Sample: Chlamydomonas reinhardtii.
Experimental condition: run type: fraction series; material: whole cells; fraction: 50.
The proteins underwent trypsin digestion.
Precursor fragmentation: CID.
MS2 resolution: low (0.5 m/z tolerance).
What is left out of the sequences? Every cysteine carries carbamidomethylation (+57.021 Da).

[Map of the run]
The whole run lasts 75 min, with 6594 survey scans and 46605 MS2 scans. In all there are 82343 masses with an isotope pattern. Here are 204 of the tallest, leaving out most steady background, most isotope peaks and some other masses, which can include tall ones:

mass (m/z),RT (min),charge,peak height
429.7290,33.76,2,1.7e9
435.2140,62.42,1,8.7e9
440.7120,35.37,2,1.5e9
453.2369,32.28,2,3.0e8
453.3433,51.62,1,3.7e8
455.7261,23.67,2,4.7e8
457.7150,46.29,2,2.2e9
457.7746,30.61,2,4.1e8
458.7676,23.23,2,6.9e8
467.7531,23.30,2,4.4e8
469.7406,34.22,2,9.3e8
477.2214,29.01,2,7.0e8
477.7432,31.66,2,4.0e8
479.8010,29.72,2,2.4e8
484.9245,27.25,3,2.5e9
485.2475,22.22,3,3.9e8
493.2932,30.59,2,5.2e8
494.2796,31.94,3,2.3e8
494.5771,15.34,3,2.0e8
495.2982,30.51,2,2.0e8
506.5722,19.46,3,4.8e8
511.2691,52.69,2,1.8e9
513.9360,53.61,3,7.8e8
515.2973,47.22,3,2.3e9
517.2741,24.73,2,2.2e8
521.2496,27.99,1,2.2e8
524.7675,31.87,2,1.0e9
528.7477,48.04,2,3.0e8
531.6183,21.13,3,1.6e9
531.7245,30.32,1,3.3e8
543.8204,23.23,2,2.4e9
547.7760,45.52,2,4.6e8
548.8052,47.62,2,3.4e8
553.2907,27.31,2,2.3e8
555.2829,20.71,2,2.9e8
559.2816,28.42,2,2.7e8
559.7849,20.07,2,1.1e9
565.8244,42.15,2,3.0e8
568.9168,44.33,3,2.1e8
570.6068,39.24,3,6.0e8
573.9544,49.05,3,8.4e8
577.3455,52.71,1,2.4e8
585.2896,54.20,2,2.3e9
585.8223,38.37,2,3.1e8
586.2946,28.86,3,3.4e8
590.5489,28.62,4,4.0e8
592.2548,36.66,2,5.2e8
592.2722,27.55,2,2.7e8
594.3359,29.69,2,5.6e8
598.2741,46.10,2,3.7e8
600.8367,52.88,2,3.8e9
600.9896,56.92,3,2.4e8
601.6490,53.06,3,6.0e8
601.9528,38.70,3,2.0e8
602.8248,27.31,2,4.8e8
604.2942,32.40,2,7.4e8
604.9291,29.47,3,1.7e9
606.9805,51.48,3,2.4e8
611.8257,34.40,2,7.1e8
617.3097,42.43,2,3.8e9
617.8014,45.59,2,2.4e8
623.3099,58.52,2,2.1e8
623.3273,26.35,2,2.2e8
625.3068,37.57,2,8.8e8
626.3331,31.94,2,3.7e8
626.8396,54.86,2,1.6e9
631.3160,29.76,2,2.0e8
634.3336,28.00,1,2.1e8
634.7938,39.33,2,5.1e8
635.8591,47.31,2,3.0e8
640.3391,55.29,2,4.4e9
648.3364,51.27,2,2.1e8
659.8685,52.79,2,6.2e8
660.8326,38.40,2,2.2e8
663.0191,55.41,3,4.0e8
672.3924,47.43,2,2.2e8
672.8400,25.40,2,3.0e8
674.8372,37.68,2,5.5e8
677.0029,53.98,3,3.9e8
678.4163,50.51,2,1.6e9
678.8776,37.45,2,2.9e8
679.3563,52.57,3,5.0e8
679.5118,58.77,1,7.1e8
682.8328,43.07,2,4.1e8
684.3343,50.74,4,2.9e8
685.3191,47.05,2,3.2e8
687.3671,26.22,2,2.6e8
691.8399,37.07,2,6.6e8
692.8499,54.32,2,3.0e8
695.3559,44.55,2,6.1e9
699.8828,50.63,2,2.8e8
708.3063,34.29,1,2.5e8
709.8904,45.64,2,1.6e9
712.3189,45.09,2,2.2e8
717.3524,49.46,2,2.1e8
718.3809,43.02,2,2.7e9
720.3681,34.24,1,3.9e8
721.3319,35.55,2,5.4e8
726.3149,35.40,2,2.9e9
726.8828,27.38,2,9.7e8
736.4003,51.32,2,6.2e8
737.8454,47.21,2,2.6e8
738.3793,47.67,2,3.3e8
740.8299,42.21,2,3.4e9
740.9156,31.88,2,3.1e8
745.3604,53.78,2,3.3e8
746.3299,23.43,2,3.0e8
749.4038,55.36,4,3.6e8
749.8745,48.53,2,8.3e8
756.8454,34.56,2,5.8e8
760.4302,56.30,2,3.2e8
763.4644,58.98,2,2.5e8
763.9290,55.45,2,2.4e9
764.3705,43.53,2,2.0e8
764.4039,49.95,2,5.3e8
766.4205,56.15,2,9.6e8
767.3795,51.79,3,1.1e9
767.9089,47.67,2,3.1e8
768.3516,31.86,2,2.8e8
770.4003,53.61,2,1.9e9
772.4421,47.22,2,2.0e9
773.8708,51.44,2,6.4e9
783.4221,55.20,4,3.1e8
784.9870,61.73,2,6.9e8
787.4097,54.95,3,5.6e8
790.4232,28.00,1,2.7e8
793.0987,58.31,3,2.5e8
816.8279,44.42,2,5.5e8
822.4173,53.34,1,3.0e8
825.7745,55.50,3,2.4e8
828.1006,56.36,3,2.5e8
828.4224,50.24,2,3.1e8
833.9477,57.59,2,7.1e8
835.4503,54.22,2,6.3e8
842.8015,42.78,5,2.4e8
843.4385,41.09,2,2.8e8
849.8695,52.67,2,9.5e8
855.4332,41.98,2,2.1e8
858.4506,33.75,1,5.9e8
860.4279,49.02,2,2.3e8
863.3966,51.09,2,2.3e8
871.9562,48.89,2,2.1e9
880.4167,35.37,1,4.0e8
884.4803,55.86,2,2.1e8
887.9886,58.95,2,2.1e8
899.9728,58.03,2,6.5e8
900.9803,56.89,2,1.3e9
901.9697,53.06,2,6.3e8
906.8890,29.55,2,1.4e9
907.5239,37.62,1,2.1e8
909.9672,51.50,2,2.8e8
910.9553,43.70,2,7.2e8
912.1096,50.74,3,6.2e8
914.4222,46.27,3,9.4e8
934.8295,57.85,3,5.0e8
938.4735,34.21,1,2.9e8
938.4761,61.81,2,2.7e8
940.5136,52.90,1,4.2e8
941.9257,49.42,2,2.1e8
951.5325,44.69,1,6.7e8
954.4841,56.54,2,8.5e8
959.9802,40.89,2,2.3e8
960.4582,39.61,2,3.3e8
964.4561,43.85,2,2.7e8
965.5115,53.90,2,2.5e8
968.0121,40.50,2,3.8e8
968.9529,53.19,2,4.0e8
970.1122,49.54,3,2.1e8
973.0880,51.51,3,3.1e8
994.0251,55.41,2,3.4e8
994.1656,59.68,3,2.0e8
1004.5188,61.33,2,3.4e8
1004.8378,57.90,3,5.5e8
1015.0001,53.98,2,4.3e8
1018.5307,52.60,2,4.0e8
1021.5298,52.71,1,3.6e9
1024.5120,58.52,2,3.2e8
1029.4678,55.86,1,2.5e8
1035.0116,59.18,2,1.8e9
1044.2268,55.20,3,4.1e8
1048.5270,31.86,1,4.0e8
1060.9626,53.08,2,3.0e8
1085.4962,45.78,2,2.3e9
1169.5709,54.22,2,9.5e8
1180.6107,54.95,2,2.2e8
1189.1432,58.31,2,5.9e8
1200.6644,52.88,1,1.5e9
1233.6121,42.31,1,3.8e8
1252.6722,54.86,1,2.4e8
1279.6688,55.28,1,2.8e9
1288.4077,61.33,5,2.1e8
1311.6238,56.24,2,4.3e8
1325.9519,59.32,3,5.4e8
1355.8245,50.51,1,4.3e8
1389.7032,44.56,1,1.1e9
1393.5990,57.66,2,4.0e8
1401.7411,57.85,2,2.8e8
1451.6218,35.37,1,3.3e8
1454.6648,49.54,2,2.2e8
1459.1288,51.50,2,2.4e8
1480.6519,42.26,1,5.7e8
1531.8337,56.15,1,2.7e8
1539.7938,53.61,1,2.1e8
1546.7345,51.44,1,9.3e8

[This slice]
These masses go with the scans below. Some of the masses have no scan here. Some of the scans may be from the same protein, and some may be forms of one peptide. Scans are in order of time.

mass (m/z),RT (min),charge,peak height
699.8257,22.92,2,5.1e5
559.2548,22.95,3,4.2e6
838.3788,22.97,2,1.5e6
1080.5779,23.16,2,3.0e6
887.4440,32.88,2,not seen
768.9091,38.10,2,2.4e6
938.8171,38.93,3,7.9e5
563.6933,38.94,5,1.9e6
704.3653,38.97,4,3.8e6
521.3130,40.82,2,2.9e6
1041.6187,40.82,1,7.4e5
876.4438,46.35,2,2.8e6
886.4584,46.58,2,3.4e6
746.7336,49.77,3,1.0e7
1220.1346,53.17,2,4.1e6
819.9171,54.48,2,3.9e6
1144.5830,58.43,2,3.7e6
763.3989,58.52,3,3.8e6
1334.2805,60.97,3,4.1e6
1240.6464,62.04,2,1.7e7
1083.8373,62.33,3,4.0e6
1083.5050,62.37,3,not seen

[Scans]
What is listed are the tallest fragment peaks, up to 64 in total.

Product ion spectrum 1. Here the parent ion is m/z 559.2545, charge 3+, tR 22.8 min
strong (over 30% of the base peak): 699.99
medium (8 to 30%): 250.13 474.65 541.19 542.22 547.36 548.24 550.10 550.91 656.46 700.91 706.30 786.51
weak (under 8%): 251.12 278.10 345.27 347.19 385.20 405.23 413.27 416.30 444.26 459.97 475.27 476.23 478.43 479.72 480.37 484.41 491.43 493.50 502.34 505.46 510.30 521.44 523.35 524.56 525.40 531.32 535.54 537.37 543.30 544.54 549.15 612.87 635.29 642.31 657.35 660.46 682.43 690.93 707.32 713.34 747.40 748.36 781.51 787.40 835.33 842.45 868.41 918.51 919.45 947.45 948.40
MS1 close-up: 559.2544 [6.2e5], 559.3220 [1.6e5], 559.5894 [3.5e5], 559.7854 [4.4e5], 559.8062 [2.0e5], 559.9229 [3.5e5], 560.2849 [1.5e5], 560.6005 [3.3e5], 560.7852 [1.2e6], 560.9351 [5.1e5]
Best match: NYSSEHPGEGAMAAVR
Certainty: confident
Ions assigned: 250.13 -> a2 | 278.10 -> b2 | 345.27 -> y3 | 416.30 -> y4 | 547.36 -> y5 | 656.46 -> y13 2+ | 699.99 -> y14 2+ | 781.51 -> y15 2+

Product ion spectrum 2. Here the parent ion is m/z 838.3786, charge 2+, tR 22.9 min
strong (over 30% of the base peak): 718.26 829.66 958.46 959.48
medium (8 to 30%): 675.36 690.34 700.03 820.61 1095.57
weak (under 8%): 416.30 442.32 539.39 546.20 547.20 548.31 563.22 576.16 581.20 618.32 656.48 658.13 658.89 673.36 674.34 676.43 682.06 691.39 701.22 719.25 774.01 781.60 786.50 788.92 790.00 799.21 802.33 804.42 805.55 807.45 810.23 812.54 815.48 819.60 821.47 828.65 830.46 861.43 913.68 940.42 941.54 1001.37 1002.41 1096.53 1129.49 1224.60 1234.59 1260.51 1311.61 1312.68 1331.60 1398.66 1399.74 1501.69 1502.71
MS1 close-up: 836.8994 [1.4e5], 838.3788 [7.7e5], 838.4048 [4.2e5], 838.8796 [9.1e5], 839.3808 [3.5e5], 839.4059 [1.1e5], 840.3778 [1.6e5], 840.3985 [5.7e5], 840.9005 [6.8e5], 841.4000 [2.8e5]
The same neutral mass as scan 1, at another charge and at about the same time. Shared peaks include that scan's y4, y13 2+, y14 2+ and y15 2+.
Best match: NYSSEHPGEGAMAAVR
Certainty: confident
Ions assigned: 416.30 -> y4 | 548.31 -> y11 2+ | 563.22 -> b5-H2O | 581.20 -> b5 | 618.32 -> y6 | 656.48 -> y13 2+ | 675.36 -> y7 | 676.43 -> y7 iso1 | 690.34 -> a6 | 700.03 -> y14 2+ | 718.26 -> b6 | 719.25 -> b6 iso1 | 781.60 -> y15 2+ | 786.50 -> y8-H2O | 804.42 -> y8 | 805.55 -> y8 iso1 | 829.66 -> prec-H2O 2+ | 861.43 -> y9 | 940.42 -> y10-H2O | 958.46 -> y10 | 959.48 -> y10 iso1 | 1001.37 -> b9 | 1002.41 -> b9 iso1 | 1095.57 -> y11 | 1096.53 -> y11 iso1 | 1129.49 -> b11 | 1224.60 -> y12 | 1260.51 -> b12 | 1311.61 -> y13 | 1312.68 -> y13 iso1 | 1331.60 -> b13 | 1398.66 -> y14 | 1399.74 -> y14 iso1 | 1501.69 -> b15 | 1502.71 -> b15 iso1

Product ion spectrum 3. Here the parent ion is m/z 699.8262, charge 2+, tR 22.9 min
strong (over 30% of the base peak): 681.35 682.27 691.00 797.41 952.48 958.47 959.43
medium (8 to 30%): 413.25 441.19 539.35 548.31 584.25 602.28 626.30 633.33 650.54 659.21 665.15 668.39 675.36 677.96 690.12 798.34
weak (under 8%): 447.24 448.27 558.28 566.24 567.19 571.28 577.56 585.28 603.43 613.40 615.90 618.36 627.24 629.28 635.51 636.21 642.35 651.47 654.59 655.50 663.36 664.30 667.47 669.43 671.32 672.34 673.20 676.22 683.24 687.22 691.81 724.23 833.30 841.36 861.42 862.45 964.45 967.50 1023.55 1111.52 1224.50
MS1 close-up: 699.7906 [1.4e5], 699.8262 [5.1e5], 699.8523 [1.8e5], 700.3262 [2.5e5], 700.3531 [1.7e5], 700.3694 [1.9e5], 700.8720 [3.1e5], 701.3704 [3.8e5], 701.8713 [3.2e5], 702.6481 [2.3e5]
Relative to scan 2, the neutral mass is about 277.10 Da lighter. The peaks in common include scan 2's y6, y7, y9, y10 and y11 2+. Moved by the same mass: that scan's b6 to 441.19 (b4 here), b9 to 724.23 (b7 here).
Best match: SSEHPGEGAMAAVR
Certainty: leaning
Ions assigned: 413.25 -> a4 | 441.19 -> b4 | 539.35 -> y11-H2O 2+ | 548.31 -> y11 2+ | 618.36 -> y6 | 675.36 -> y7 | 676.22 -> y7 iso1 | 691.00 -> prec-H2O 2+ | 724.23 -> b7 | 861.42 -> y9 | 862.45 -> y9 iso1 | 958.47 -> y10 | 959.43 -> y10 iso1

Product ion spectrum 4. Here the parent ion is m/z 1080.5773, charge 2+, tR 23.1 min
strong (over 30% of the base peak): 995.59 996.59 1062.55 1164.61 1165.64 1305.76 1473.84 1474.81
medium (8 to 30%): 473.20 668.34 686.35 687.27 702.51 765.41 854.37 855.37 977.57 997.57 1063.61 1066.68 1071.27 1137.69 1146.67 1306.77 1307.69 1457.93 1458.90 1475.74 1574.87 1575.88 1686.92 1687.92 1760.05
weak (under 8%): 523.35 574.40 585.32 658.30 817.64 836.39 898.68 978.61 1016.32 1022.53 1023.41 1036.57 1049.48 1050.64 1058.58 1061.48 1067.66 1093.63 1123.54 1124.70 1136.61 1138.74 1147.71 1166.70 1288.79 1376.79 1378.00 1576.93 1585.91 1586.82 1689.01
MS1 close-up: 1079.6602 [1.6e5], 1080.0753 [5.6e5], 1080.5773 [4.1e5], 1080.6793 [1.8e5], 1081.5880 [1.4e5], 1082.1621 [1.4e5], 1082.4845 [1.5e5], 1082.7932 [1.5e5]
Best match: KAAEGGATPAPAAAPPVGATPASAK as its M+1 isotope
Certainty: confident
Ions assigned: 473.20 -> y5 | 574.40 -> y6 | 585.32 -> b7 | 658.30 -> a8 | 668.34 -> b8-H2O | 686.35 -> b8 | 687.27 -> b8 iso1 | 702.51 -> y8 | 765.41 -> b9-H2O | 836.39 -> b10-H2O | 854.37 -> b10 | 855.37 -> b10 iso1 | 898.68 -> y10 | 977.57 -> y11-H2O | 995.59 -> y11 | 996.59 -> y11 iso1 | 1022.53 -> b12 | 1066.68 -> y12 | 1067.66 -> y12 iso1 | 1071.27 -> prec-H2O 2+ | 1093.63 -> b13 | 1136.61 -> a14 | 1137.69 -> y13 | 1138.74 -> y13 iso1 | 1146.67 -> b14-H2O | 1164.61 -> b14 | 1165.64 -> b14 iso1 | 1288.79 -> y15-NH3 | 1305.76 -> y15 | 1306.77 -> y15 iso1 | 1376.79 -> y16 | 1457.93 -> b17 | 1458.90 -> b17 iso1 | 1473.84 -> y17 | 1474.81 -> y17 iso1 | 1574.87 -> y18 | 1575.88 -> y18 iso1 | 1585.91 -> b19 | 1586.82 -> b19 iso1 | 1686.92 -> b20 | 1687.92 -> b20 iso1 | 1760.05 -> y21

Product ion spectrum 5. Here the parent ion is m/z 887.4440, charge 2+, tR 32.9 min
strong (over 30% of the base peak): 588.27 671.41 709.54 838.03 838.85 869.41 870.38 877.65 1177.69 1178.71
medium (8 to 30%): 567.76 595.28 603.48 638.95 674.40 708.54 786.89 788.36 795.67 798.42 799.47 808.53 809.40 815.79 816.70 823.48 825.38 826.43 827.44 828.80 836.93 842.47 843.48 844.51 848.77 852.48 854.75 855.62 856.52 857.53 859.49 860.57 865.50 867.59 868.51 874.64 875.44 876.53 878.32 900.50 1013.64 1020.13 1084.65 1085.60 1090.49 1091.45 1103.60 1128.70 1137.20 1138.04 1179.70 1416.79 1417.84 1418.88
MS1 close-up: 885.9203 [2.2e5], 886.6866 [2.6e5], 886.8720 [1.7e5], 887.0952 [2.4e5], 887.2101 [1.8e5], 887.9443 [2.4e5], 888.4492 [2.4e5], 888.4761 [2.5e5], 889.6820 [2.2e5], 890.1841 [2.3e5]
Best match: TTQAQCALTGAPAAVADK
Certainty: fairly confident
Ions assigned: 671.41 -> y7 | 799.47 -> y9 | 836.93 -> y17 2+ | 900.50 -> y10 | 1013.64 -> y11 | 1084.65 -> y12 | 1085.60 -> b11-H2O | 1103.60 -> b11

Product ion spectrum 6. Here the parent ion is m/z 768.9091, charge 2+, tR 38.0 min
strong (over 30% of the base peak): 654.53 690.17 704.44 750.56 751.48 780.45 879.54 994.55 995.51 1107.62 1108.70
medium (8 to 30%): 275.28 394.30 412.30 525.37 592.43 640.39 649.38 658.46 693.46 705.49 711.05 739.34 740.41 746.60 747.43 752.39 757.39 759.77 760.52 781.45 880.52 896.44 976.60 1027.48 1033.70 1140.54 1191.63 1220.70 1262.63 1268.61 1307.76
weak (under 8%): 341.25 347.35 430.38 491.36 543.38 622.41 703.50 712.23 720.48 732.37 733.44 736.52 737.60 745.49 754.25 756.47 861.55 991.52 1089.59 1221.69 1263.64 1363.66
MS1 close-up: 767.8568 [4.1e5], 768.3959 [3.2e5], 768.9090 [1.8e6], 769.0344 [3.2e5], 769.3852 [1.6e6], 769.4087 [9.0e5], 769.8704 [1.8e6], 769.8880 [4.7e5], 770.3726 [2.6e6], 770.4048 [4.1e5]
Best match: SAASLLDVSTTTDKK
Certainty: confident
Ions assigned: 275.28 -> y2 | 412.30 -> b5-H2O | 430.38 -> b5 | 491.36 -> y4 | 525.37 -> b6-H2O | 543.38 -> b6 | 592.43 -> y5 | 640.39 -> b7-H2O | 654.53 -> y12 2+ | 658.46 -> b7 | 690.17 -> y13 2+ | 693.46 -> y6 | 757.39 -> b8 | 759.77 -> prec-H2O 2+ | 780.45 -> y7 | 781.45 -> y7 iso1 | 861.55 -> y8-H2O | 879.54 -> y8 | 880.52 -> y8 iso1 | 976.60 -> y9-H2O | 994.55 -> y9 | 995.51 -> y9 iso1 | 1089.59 -> y10-H2O | 1107.62 -> y10 | 1108.70 -> y10 iso1 | 1220.70 -> y11 | 1221.69 -> y11 iso1 | 1262.63 -> b13 | 1263.64 -> b13 iso1 | 1307.76 -> y12

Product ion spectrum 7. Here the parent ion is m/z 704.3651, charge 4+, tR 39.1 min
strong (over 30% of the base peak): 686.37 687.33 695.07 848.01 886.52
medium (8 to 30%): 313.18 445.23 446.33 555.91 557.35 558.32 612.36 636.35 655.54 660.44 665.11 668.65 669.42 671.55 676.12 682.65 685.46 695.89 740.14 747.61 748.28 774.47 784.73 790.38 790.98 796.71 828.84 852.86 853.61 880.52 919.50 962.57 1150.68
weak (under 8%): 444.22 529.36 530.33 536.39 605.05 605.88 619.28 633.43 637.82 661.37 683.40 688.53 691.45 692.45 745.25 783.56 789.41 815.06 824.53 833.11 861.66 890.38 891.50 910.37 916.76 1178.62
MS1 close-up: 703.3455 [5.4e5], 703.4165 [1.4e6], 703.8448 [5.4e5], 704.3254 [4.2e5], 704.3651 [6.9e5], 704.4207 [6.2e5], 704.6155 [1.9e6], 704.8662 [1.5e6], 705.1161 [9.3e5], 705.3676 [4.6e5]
Best match: SADGDEGGRHQLIGATVGSDNKLYIIK
Certainty: confident
Ions assigned: 313.18 -> b4-H2O | 536.39 -> y4 | 555.91 -> b11 2+ or b17 3+ | 612.36 -> b12 2+ | 668.65 -> b13 2+ | 676.12 -> y12 2+ | 740.14 -> y14 2+ | 747.61 -> y21 3+ | 774.47 -> b16-H2O 2+ | 783.56 -> b16 2+ | 796.71 -> y15 2+ | 828.84 -> y23 3+ | 833.11 -> b17 2+ | 848.01 -> y24 3+ | 861.66 -> b18 2+ | 886.52 -> y25 3+ | 962.57 -> b20 2+ | 1150.68 -> y10

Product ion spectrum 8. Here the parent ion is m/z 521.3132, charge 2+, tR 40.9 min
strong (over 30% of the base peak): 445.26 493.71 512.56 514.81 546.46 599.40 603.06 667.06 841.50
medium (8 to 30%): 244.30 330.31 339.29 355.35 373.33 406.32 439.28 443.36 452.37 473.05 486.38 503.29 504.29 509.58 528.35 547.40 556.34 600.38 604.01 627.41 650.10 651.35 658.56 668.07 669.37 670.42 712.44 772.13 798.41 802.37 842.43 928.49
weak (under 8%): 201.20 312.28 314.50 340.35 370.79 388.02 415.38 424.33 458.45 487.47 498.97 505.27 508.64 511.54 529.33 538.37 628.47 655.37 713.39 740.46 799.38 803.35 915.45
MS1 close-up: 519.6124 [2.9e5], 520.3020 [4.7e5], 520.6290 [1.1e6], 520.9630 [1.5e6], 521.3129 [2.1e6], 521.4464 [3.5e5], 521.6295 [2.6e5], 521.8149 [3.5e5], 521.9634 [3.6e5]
Best match: LSEILLEPK
Certainty: confident
Ions assigned: 201.20 -> b2 | 244.30 -> y2 | 312.28 -> b3-H2O | 330.31 -> b3 | 373.33 -> y3 | 443.36 -> b4 | 486.38 -> y4 | 487.47 -> y4 iso1 | 512.56 -> prec-H2O 2+ | 528.35 -> a5 | 538.37 -> b5-H2O | 556.34 -> b5 | 599.40 -> y5 | 600.38 -> y5 iso1 | 651.35 -> b6-H2O | 669.37 -> b6 | 670.42 -> b6 iso1 | 712.44 -> y6 | 713.39 -> y6 iso1 | 798.41 -> b7 | 799.38 -> b7 iso1 | 841.50 -> y7 | 842.43 -> y7 iso1 | 928.49 -> y8

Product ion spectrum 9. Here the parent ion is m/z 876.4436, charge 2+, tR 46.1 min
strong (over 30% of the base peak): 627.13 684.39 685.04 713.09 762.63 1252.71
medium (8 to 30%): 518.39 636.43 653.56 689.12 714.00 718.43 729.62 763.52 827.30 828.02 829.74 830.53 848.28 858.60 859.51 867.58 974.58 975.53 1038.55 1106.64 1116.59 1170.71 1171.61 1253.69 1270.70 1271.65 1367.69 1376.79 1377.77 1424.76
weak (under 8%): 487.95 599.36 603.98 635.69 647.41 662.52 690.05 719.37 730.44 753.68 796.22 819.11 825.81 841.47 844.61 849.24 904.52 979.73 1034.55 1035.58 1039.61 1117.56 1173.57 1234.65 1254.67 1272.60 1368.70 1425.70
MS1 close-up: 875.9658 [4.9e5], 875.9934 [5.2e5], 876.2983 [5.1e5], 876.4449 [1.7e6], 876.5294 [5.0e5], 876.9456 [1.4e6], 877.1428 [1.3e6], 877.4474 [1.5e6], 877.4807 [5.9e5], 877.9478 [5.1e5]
Best match: VEVGPPGPDSVAETIER
Certainty: confident
Ions assigned: 518.39 -> y4 | 636.43 -> b7 | 647.41 -> y5 | 684.39 -> y13 2+ | 713.09 -> y14 2+ | 718.43 -> y6 | 719.37 -> y6 iso1 | 762.63 -> y15 2+ | 827.30 -> y16 2+ | 830.53 -> b9-H2O | 848.28 -> b9 | 849.24 -> b9 iso1 | 867.58 -> prec-H2O 2+ | 904.52 -> y8 | 1034.55 -> b11 | 1116.59 -> y10 | 1117.56 -> y10 iso1 | 1173.57 -> y11 | 1234.65 -> b13 | 1270.70 -> y12 | 1271.65 -> y12 iso1 | 1367.69 -> y13 | 1368.70 -> y13 iso1 | 1424.76 -> y14 | 1425.70 -> y14 iso1

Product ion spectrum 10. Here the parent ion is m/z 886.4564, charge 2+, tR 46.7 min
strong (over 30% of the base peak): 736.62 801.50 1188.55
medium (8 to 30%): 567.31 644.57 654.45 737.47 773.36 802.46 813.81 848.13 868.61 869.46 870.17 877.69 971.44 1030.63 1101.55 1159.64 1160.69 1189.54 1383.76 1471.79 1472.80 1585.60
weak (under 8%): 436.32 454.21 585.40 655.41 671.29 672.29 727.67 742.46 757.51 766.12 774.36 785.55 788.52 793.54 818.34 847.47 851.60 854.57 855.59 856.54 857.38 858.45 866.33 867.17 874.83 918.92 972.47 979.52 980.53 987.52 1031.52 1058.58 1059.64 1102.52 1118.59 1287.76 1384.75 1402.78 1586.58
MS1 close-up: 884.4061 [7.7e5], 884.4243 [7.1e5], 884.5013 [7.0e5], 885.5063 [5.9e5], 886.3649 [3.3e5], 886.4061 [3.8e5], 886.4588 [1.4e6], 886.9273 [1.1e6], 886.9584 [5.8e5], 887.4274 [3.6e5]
Best match: WNPSKENDFPGVILR
Certainty: confident
Ions assigned: 585.40 -> a5 | 644.57 -> y11 2+ | 654.45 -> y6 | 655.41 -> y6 iso1 | 736.62 -> y13 2+ | 742.46 -> b6 | 793.54 -> y14 2+ | 801.50 -> y7 | 802.46 -> y7 iso1 | 856.54 -> b7 | 877.69 -> prec-H2O 2+ | 971.44 -> b8 | 972.47 -> b8 iso1 | 1030.63 -> y9 | 1031.52 -> y9 iso1 | 1101.55 -> b9-NH3 | 1102.52 -> b9-NH3 iso1 | 1118.59 -> b9 | 1159.64 -> y10 | 1160.69 -> y10 iso1 | 1287.76 -> y11 | 1471.79 -> y13 | 1472.80 -> y13 iso1

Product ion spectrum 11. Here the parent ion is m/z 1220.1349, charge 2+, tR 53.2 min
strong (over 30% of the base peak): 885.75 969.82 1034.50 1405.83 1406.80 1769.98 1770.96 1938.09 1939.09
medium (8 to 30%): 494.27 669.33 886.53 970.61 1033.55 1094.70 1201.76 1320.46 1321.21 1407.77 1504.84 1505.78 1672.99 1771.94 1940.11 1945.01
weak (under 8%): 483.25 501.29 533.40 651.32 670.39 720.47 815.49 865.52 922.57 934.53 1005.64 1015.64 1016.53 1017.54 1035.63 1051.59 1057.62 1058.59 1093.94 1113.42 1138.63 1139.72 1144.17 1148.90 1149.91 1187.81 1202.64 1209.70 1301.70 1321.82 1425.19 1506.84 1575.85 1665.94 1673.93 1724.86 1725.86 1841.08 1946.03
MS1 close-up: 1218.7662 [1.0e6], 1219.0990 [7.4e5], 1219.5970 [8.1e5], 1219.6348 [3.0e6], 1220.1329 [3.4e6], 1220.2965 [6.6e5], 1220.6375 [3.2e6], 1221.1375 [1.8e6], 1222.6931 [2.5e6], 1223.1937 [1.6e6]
Best match: AAASAEPAPPAVPVASESDLIAFTR as its M+1 isotope
Certainty: confident
Ions assigned: 483.25 -> b6-H2O | 494.27 -> y4 | 501.29 -> b6 | 651.32 -> b8-H2O | 669.33 -> b8 | 670.39 -> b8 iso1 | 720.47 -> y6 | 885.75 -> y17 2+ | 922.57 -> y8 | 934.53 -> b11 | 969.82 -> y19 2+ | 1005.64 -> a12 | 1015.64 -> b12-H2O | 1016.53 -> b12-H2O iso1 | 1033.55 -> b12 | 1034.50 -> y9-NH3 or y20 2+ | 1051.59 -> y9 | 1138.63 -> y10 | 1139.72 -> y10 iso1 | 1201.76 -> a14 | 1209.70 -> y11 | 1405.83 -> y13 | 1406.80 -> y13 iso1 | 1504.84 -> y14 | 1505.78 -> y14 iso1 | 1672.99 -> y16 | 1673.93 -> y16 iso1 | 1769.98 -> y17 | 1770.96 -> y17 iso1 | 1841.08 -> y18 | 1938.09 -> y19 | 1939.09 -> y19 iso1 | 1945.01 -> b21 | 1946.03 -> b21 iso1

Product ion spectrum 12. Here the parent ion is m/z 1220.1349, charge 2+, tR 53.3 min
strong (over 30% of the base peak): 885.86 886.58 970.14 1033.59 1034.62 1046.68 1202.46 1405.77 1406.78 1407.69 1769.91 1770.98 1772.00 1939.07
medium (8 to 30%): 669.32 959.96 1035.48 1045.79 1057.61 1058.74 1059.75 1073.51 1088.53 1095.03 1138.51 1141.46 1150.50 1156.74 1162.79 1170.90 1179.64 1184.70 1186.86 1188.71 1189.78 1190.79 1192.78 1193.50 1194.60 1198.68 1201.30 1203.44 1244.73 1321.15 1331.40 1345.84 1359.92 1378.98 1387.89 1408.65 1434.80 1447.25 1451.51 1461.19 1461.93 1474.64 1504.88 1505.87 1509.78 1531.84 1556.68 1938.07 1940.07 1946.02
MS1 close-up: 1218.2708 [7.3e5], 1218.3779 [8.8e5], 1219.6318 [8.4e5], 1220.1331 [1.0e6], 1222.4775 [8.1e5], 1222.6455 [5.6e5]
Best match: AAASAEPAPPAVPVASESDLIAFTR as its M+1 isotope
Certainty: tentative
Ions assigned: 669.32 -> b8 | 885.86 -> y17 2+ | 1033.59 -> b12 | 1138.51 -> y10 | 1405.77 -> y13 | 1504.88 -> y14 | 1505.87 -> y14 iso1 | 1769.91 -> y17 | 1938.07 -> y19

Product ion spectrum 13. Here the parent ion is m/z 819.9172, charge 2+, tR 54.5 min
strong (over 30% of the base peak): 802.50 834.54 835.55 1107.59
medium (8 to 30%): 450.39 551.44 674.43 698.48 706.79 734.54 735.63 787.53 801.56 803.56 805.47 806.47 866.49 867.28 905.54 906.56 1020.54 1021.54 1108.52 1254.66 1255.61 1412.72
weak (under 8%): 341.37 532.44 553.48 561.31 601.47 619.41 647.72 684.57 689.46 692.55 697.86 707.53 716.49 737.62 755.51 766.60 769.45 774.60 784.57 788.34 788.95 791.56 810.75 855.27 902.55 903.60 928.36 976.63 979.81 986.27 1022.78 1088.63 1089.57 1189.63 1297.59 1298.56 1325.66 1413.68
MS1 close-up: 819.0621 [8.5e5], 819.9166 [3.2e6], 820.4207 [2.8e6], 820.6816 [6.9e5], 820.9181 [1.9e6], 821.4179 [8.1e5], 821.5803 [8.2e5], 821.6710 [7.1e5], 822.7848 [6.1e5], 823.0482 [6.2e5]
Best match: LLSAFSDAPWTFQR
Certainty: confident
Ions assigned: 450.39 -> y3 | 532.44 -> b5 | 551.44 -> y4 | 601.47 -> b6-H2O | 619.41 -> b6 | 706.79 -> y12 2+ | 716.49 -> b7-H2O | 734.54 -> b7 | 735.63 -> b7 iso1 | 787.53 -> b8-H2O | 788.34 -> b8-H2O iso1 | 805.47 -> b8 | 806.47 -> b8 iso1 | 834.54 -> y6 | 835.55 -> y6 iso1 | 902.55 -> b9 | 905.54 -> y7 | 906.56 -> y7 iso1 | 1020.54 -> y8 | 1021.54 -> y8 iso1 | 1088.63 -> b10 | 1107.59 -> y9 | 1108.52 -> y9 iso1 | 1189.63 -> b11 | 1254.66 -> y10 | 1255.61 -> y10 iso1 | 1325.66 -> y11 | 1412.72 -> y12 | 1413.68 -> y12 iso1

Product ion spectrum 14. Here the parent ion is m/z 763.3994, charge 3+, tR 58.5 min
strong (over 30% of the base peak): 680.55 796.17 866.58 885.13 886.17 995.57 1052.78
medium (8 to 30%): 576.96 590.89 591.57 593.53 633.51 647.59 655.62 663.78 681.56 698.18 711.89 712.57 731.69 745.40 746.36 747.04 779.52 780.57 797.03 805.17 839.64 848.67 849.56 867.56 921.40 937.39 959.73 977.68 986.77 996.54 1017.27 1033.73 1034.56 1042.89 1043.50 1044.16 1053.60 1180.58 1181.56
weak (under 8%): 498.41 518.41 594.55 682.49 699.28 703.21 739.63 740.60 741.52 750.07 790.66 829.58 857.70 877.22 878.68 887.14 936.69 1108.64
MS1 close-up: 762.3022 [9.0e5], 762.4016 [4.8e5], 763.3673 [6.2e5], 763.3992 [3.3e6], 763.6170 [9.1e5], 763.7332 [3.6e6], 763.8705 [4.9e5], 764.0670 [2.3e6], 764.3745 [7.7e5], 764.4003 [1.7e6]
Best match: AIADFGSQDKFLESVSYLLGK
Certainty: confident
Ions assigned: 498.41 -> y9 2+ | 518.41 -> b5 | 590.89 -> b11 2+ | 593.53 -> y5 | 594.55 -> y5 iso1 | 647.59 -> b12 2+ | 680.55 -> y6 | 681.56 -> y6 iso1 | 711.89 -> b13 2+ | 750.07 -> y13 2+ | 779.52 -> y7 | 780.57 -> y7 iso1 | 796.17 -> b15-H2O 2+ | 805.17 -> b15 2+ or y14-H2O 2+ | 839.64 -> b16-H2O 2+ | 848.67 -> b16 2+ or y15-H2O 2+ | 857.70 -> y15 2+ | 866.58 -> y8 | 867.56 -> y8 iso1 | 877.22 -> y16-H2O 2+ | 959.73 -> y17 2+ | 977.68 -> b18-H2O 2+ or y9-H2O | 986.77 -> b18 2+ | 995.57 -> y9 | 996.54 -> y9 iso1 | 1017.27 -> y18 2+ | 1052.78 -> y19 2+ | 1108.64 -> y10 | 1180.58 -> b11 | 1181.56 -> b11 iso1

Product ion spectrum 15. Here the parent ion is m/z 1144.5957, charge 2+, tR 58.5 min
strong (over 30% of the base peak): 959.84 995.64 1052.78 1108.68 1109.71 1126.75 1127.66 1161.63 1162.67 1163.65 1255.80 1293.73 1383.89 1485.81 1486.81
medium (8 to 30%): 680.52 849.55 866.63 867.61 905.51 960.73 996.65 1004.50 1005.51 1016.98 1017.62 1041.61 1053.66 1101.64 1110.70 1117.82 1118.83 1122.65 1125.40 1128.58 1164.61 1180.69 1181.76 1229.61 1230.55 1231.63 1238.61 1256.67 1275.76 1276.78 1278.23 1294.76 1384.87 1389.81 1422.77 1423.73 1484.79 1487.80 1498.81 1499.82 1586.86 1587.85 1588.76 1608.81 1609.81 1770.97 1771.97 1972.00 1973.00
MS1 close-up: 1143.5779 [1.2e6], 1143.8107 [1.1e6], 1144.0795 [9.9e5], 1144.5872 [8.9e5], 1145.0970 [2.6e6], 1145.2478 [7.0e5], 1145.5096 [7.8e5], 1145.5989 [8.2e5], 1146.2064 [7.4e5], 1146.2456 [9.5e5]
Same neutral mass as scan 14, at another charge and at about the same time. The peaks in common include that scan's b11, y6, y8, y9, y10, y17 2+ and y19 2+.
Best match: AIADFGSQDKFLESVSYLLGK
Certainty: confident
Ions assigned: 680.52 -> y6 | 849.55 -> y8-NH3 | 866.63 -> y8 | 867.61 -> y8 iso1 | 905.51 -> b9 | 959.84 -> y17 2+ | 995.64 -> y9 | 996.65 -> y9 iso1 | 1052.78 -> y19 2+ | 1108.68 -> y10 | 1109.71 -> y10 iso1 | 1162.67 -> b11-H2O | 1163.65 -> b11-H2O iso1 | 1180.69 -> b11 | 1181.76 -> b11 iso1 | 1255.80 -> y11 | 1256.67 -> y11 iso1 | 1275.76 -> b12-H2O | 1276.78 -> b12-NH3 | 1293.73 -> b12 | 1294.76 -> b12 iso1 | 1383.89 -> y12 | 1384.87 -> y12 iso1 | 1422.77 -> b13 | 1423.73 -> b13 iso1 | 1498.81 -> y13 | 1499.82 -> y13 iso1 | 1608.81 -> b15 | 1609.81 -> b15 iso1 | 1770.97 -> y16 | 1771.97 -> y16 iso1 | 1972.00 -> b18 | 1973.00 -> b18 iso1

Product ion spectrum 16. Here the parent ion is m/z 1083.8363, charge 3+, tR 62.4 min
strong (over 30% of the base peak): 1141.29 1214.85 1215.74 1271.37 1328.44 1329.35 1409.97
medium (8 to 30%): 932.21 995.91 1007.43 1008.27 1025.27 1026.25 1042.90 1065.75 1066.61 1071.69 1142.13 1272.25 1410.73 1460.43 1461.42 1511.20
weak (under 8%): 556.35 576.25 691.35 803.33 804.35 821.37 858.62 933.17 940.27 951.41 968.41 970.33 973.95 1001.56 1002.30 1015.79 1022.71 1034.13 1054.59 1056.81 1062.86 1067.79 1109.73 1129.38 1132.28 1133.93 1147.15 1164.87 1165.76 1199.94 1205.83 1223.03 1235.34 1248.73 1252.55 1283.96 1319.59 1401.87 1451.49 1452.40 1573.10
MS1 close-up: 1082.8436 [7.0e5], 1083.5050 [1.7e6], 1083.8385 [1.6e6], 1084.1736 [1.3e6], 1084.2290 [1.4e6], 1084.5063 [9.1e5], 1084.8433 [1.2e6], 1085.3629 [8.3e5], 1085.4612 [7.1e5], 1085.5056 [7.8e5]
Best match: DLTTYNLFMTWFSDFAMN(deam)YGHHPAIQK
Certainty: leaning
Alternative assignments: DLTTYNLFMTWFSDFAMNYGHHPAIQK as its M+1 isotope [doubtful]
Ions assigned, taking the likeliest candidate: 556.35 -> y5 | 576.25 -> b5-H2O | 691.35 -> b6-NH3 | 803.33 -> b7-H2O | 821.37 -> b7 | 932.21 -> y16 2+ | 951.41 -> b8-NH3 | 1025.27 -> y17 2+ | 1042.90 -> b17 2+ | 1141.29 -> y19 2+ | 1165.76 -> y10 | 1214.85 -> y20 2+ | 1271.37 -> y21 2+ | 1328.44 -> y22 2+ | 1409.97 -> y23 2+ | 1460.43 -> y24 2+ | 1511.20 -> y25 2+

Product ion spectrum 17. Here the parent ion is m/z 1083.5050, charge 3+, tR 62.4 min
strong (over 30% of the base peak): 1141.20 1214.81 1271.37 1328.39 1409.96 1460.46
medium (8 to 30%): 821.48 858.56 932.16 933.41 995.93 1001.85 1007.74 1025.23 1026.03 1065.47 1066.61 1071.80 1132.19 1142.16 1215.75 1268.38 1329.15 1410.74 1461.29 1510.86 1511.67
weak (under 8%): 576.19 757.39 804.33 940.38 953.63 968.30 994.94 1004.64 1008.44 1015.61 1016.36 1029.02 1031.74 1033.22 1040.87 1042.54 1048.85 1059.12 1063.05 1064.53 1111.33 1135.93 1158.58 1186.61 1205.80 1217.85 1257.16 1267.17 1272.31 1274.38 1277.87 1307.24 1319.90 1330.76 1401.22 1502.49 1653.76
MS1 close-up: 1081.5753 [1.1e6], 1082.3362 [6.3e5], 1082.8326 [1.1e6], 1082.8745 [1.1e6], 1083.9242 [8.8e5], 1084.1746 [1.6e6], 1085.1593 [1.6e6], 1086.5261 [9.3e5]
Best match: DLTTYNLFMTWFSDFAMNYGHHPAIQK
Certainty: fairly confident
Ions assigned: 576.19 -> b5-H2O | 757.39 -> y13 2+ | 821.48 -> b7 | 858.56 -> y15 2+ | 932.16 -> y16 2+ | 933.41 -> b15-H2O 2+ or b15-NH3 2+ | 1007.74 -> y25 3+ | 1025.23 -> y17 2+ | 1132.19 -> y19-H2O 2+ | 1141.20 -> y19 2+ | 1214.81 -> y20 2+ | 1271.37 -> y21 2+ | 1328.39 -> y22 2+ | 1409.96 -> y23 2+ | 1460.46 -> y24 2+ | 1510.86 -> y25 2+

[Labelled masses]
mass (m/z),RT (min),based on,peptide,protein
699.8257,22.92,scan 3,SSEHPGEGAMAAVR (uncertain),"Uncharacterized protein (A8JEG6), if the peptide is right"
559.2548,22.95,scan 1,NYSSEHPGEGAMAAVR,Uncharacterized protein (A8JEG6)
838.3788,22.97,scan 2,NYSSEHPGEGAMAAVR,Uncharacterized protein (A8JEG6)
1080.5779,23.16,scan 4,KAAEGGATPAPAAAPPVGATPASAK as its M+1 isotope,Uncharacterized protein (A8JEG6)
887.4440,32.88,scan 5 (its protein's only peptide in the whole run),TTQAQCALTGAPAAVADK,Aminoacyl-transfer RNA synthetases class-II family profile domain-containing protein (A0A2K3DE58) (rests on one peptide)
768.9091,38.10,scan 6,SAASLLDVSTTTDKK,PSBP
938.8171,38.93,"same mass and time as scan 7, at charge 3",SADGDEGGRHQLIGATVGSDNKLYIIK,PSBP
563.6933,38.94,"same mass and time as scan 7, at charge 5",SADGDEGGRHQLIGATVGSDNKLYIIK,PSBP
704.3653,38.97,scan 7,SADGDEGGRHQLIGATVGSDNKLYIIK,PSBP
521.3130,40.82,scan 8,LSEILLEPK,Uncharacterized protein (A0A2K3DC35)
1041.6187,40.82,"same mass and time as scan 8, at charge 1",LSEILLEPK,Uncharacterized protein (A0A2K3DC35)
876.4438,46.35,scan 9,VEVGPPGPDSVAETIER,Uncharacterized protein (A0A2K3DC35)
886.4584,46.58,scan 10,WNPSKENDFPGVILR,PSBP
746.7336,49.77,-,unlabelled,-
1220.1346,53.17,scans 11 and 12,AAASAEPAPPAVPVASESDLIAFTR as its M+1 isotope,Uncharacterized protein (A0A2K3DC35)
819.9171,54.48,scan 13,LLSAFSDAPWTFQR,Uncharacterized protein (A0A2K3DC35)
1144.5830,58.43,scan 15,AIADFGSQDKFLESVSYLLGK,PSBP
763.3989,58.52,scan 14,AIADFGSQDKFLESVSYLLGK,PSBP
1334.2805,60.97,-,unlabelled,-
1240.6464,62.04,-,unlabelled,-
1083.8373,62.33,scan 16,DLTTYNLFMTWFSDFAMN(deam)YGHHPAIQK (uncertain),Uncharacterized protein (A8JEG6)
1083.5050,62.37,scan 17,DLTTYNLFMTWFSDFAMNYGHHPAIQK,Uncharacterized protein (A8JEG6)

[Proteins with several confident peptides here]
- Scans 1, 2, 4, 16 and 17: 3 peptides of Uncharacterized protein (CHLRE_02g095146v5, A8JEG6). These scans cover residues 84-110, 150-165 and 204-228 of its 285 residues. Scan 3 may belong here too.
- Scans 6, 7, 10, 14 and 15: 4 peptides of Oxygen-evolving enhancer protein 2, chloroplastic (PSBP, P11471). These scans cover residues 91-105, 127-147, 166-180 and 193-219 of its 245 residues.
- Scans 8, 9, 11 and 13: 4 peptides of Uncharacterized protein (CHLRE_10g463700v5, A0A2K3DC35). These scans cover residues 19-43, 96-112 and 116-138 of its 556 residues. Scan 12 may belong here too.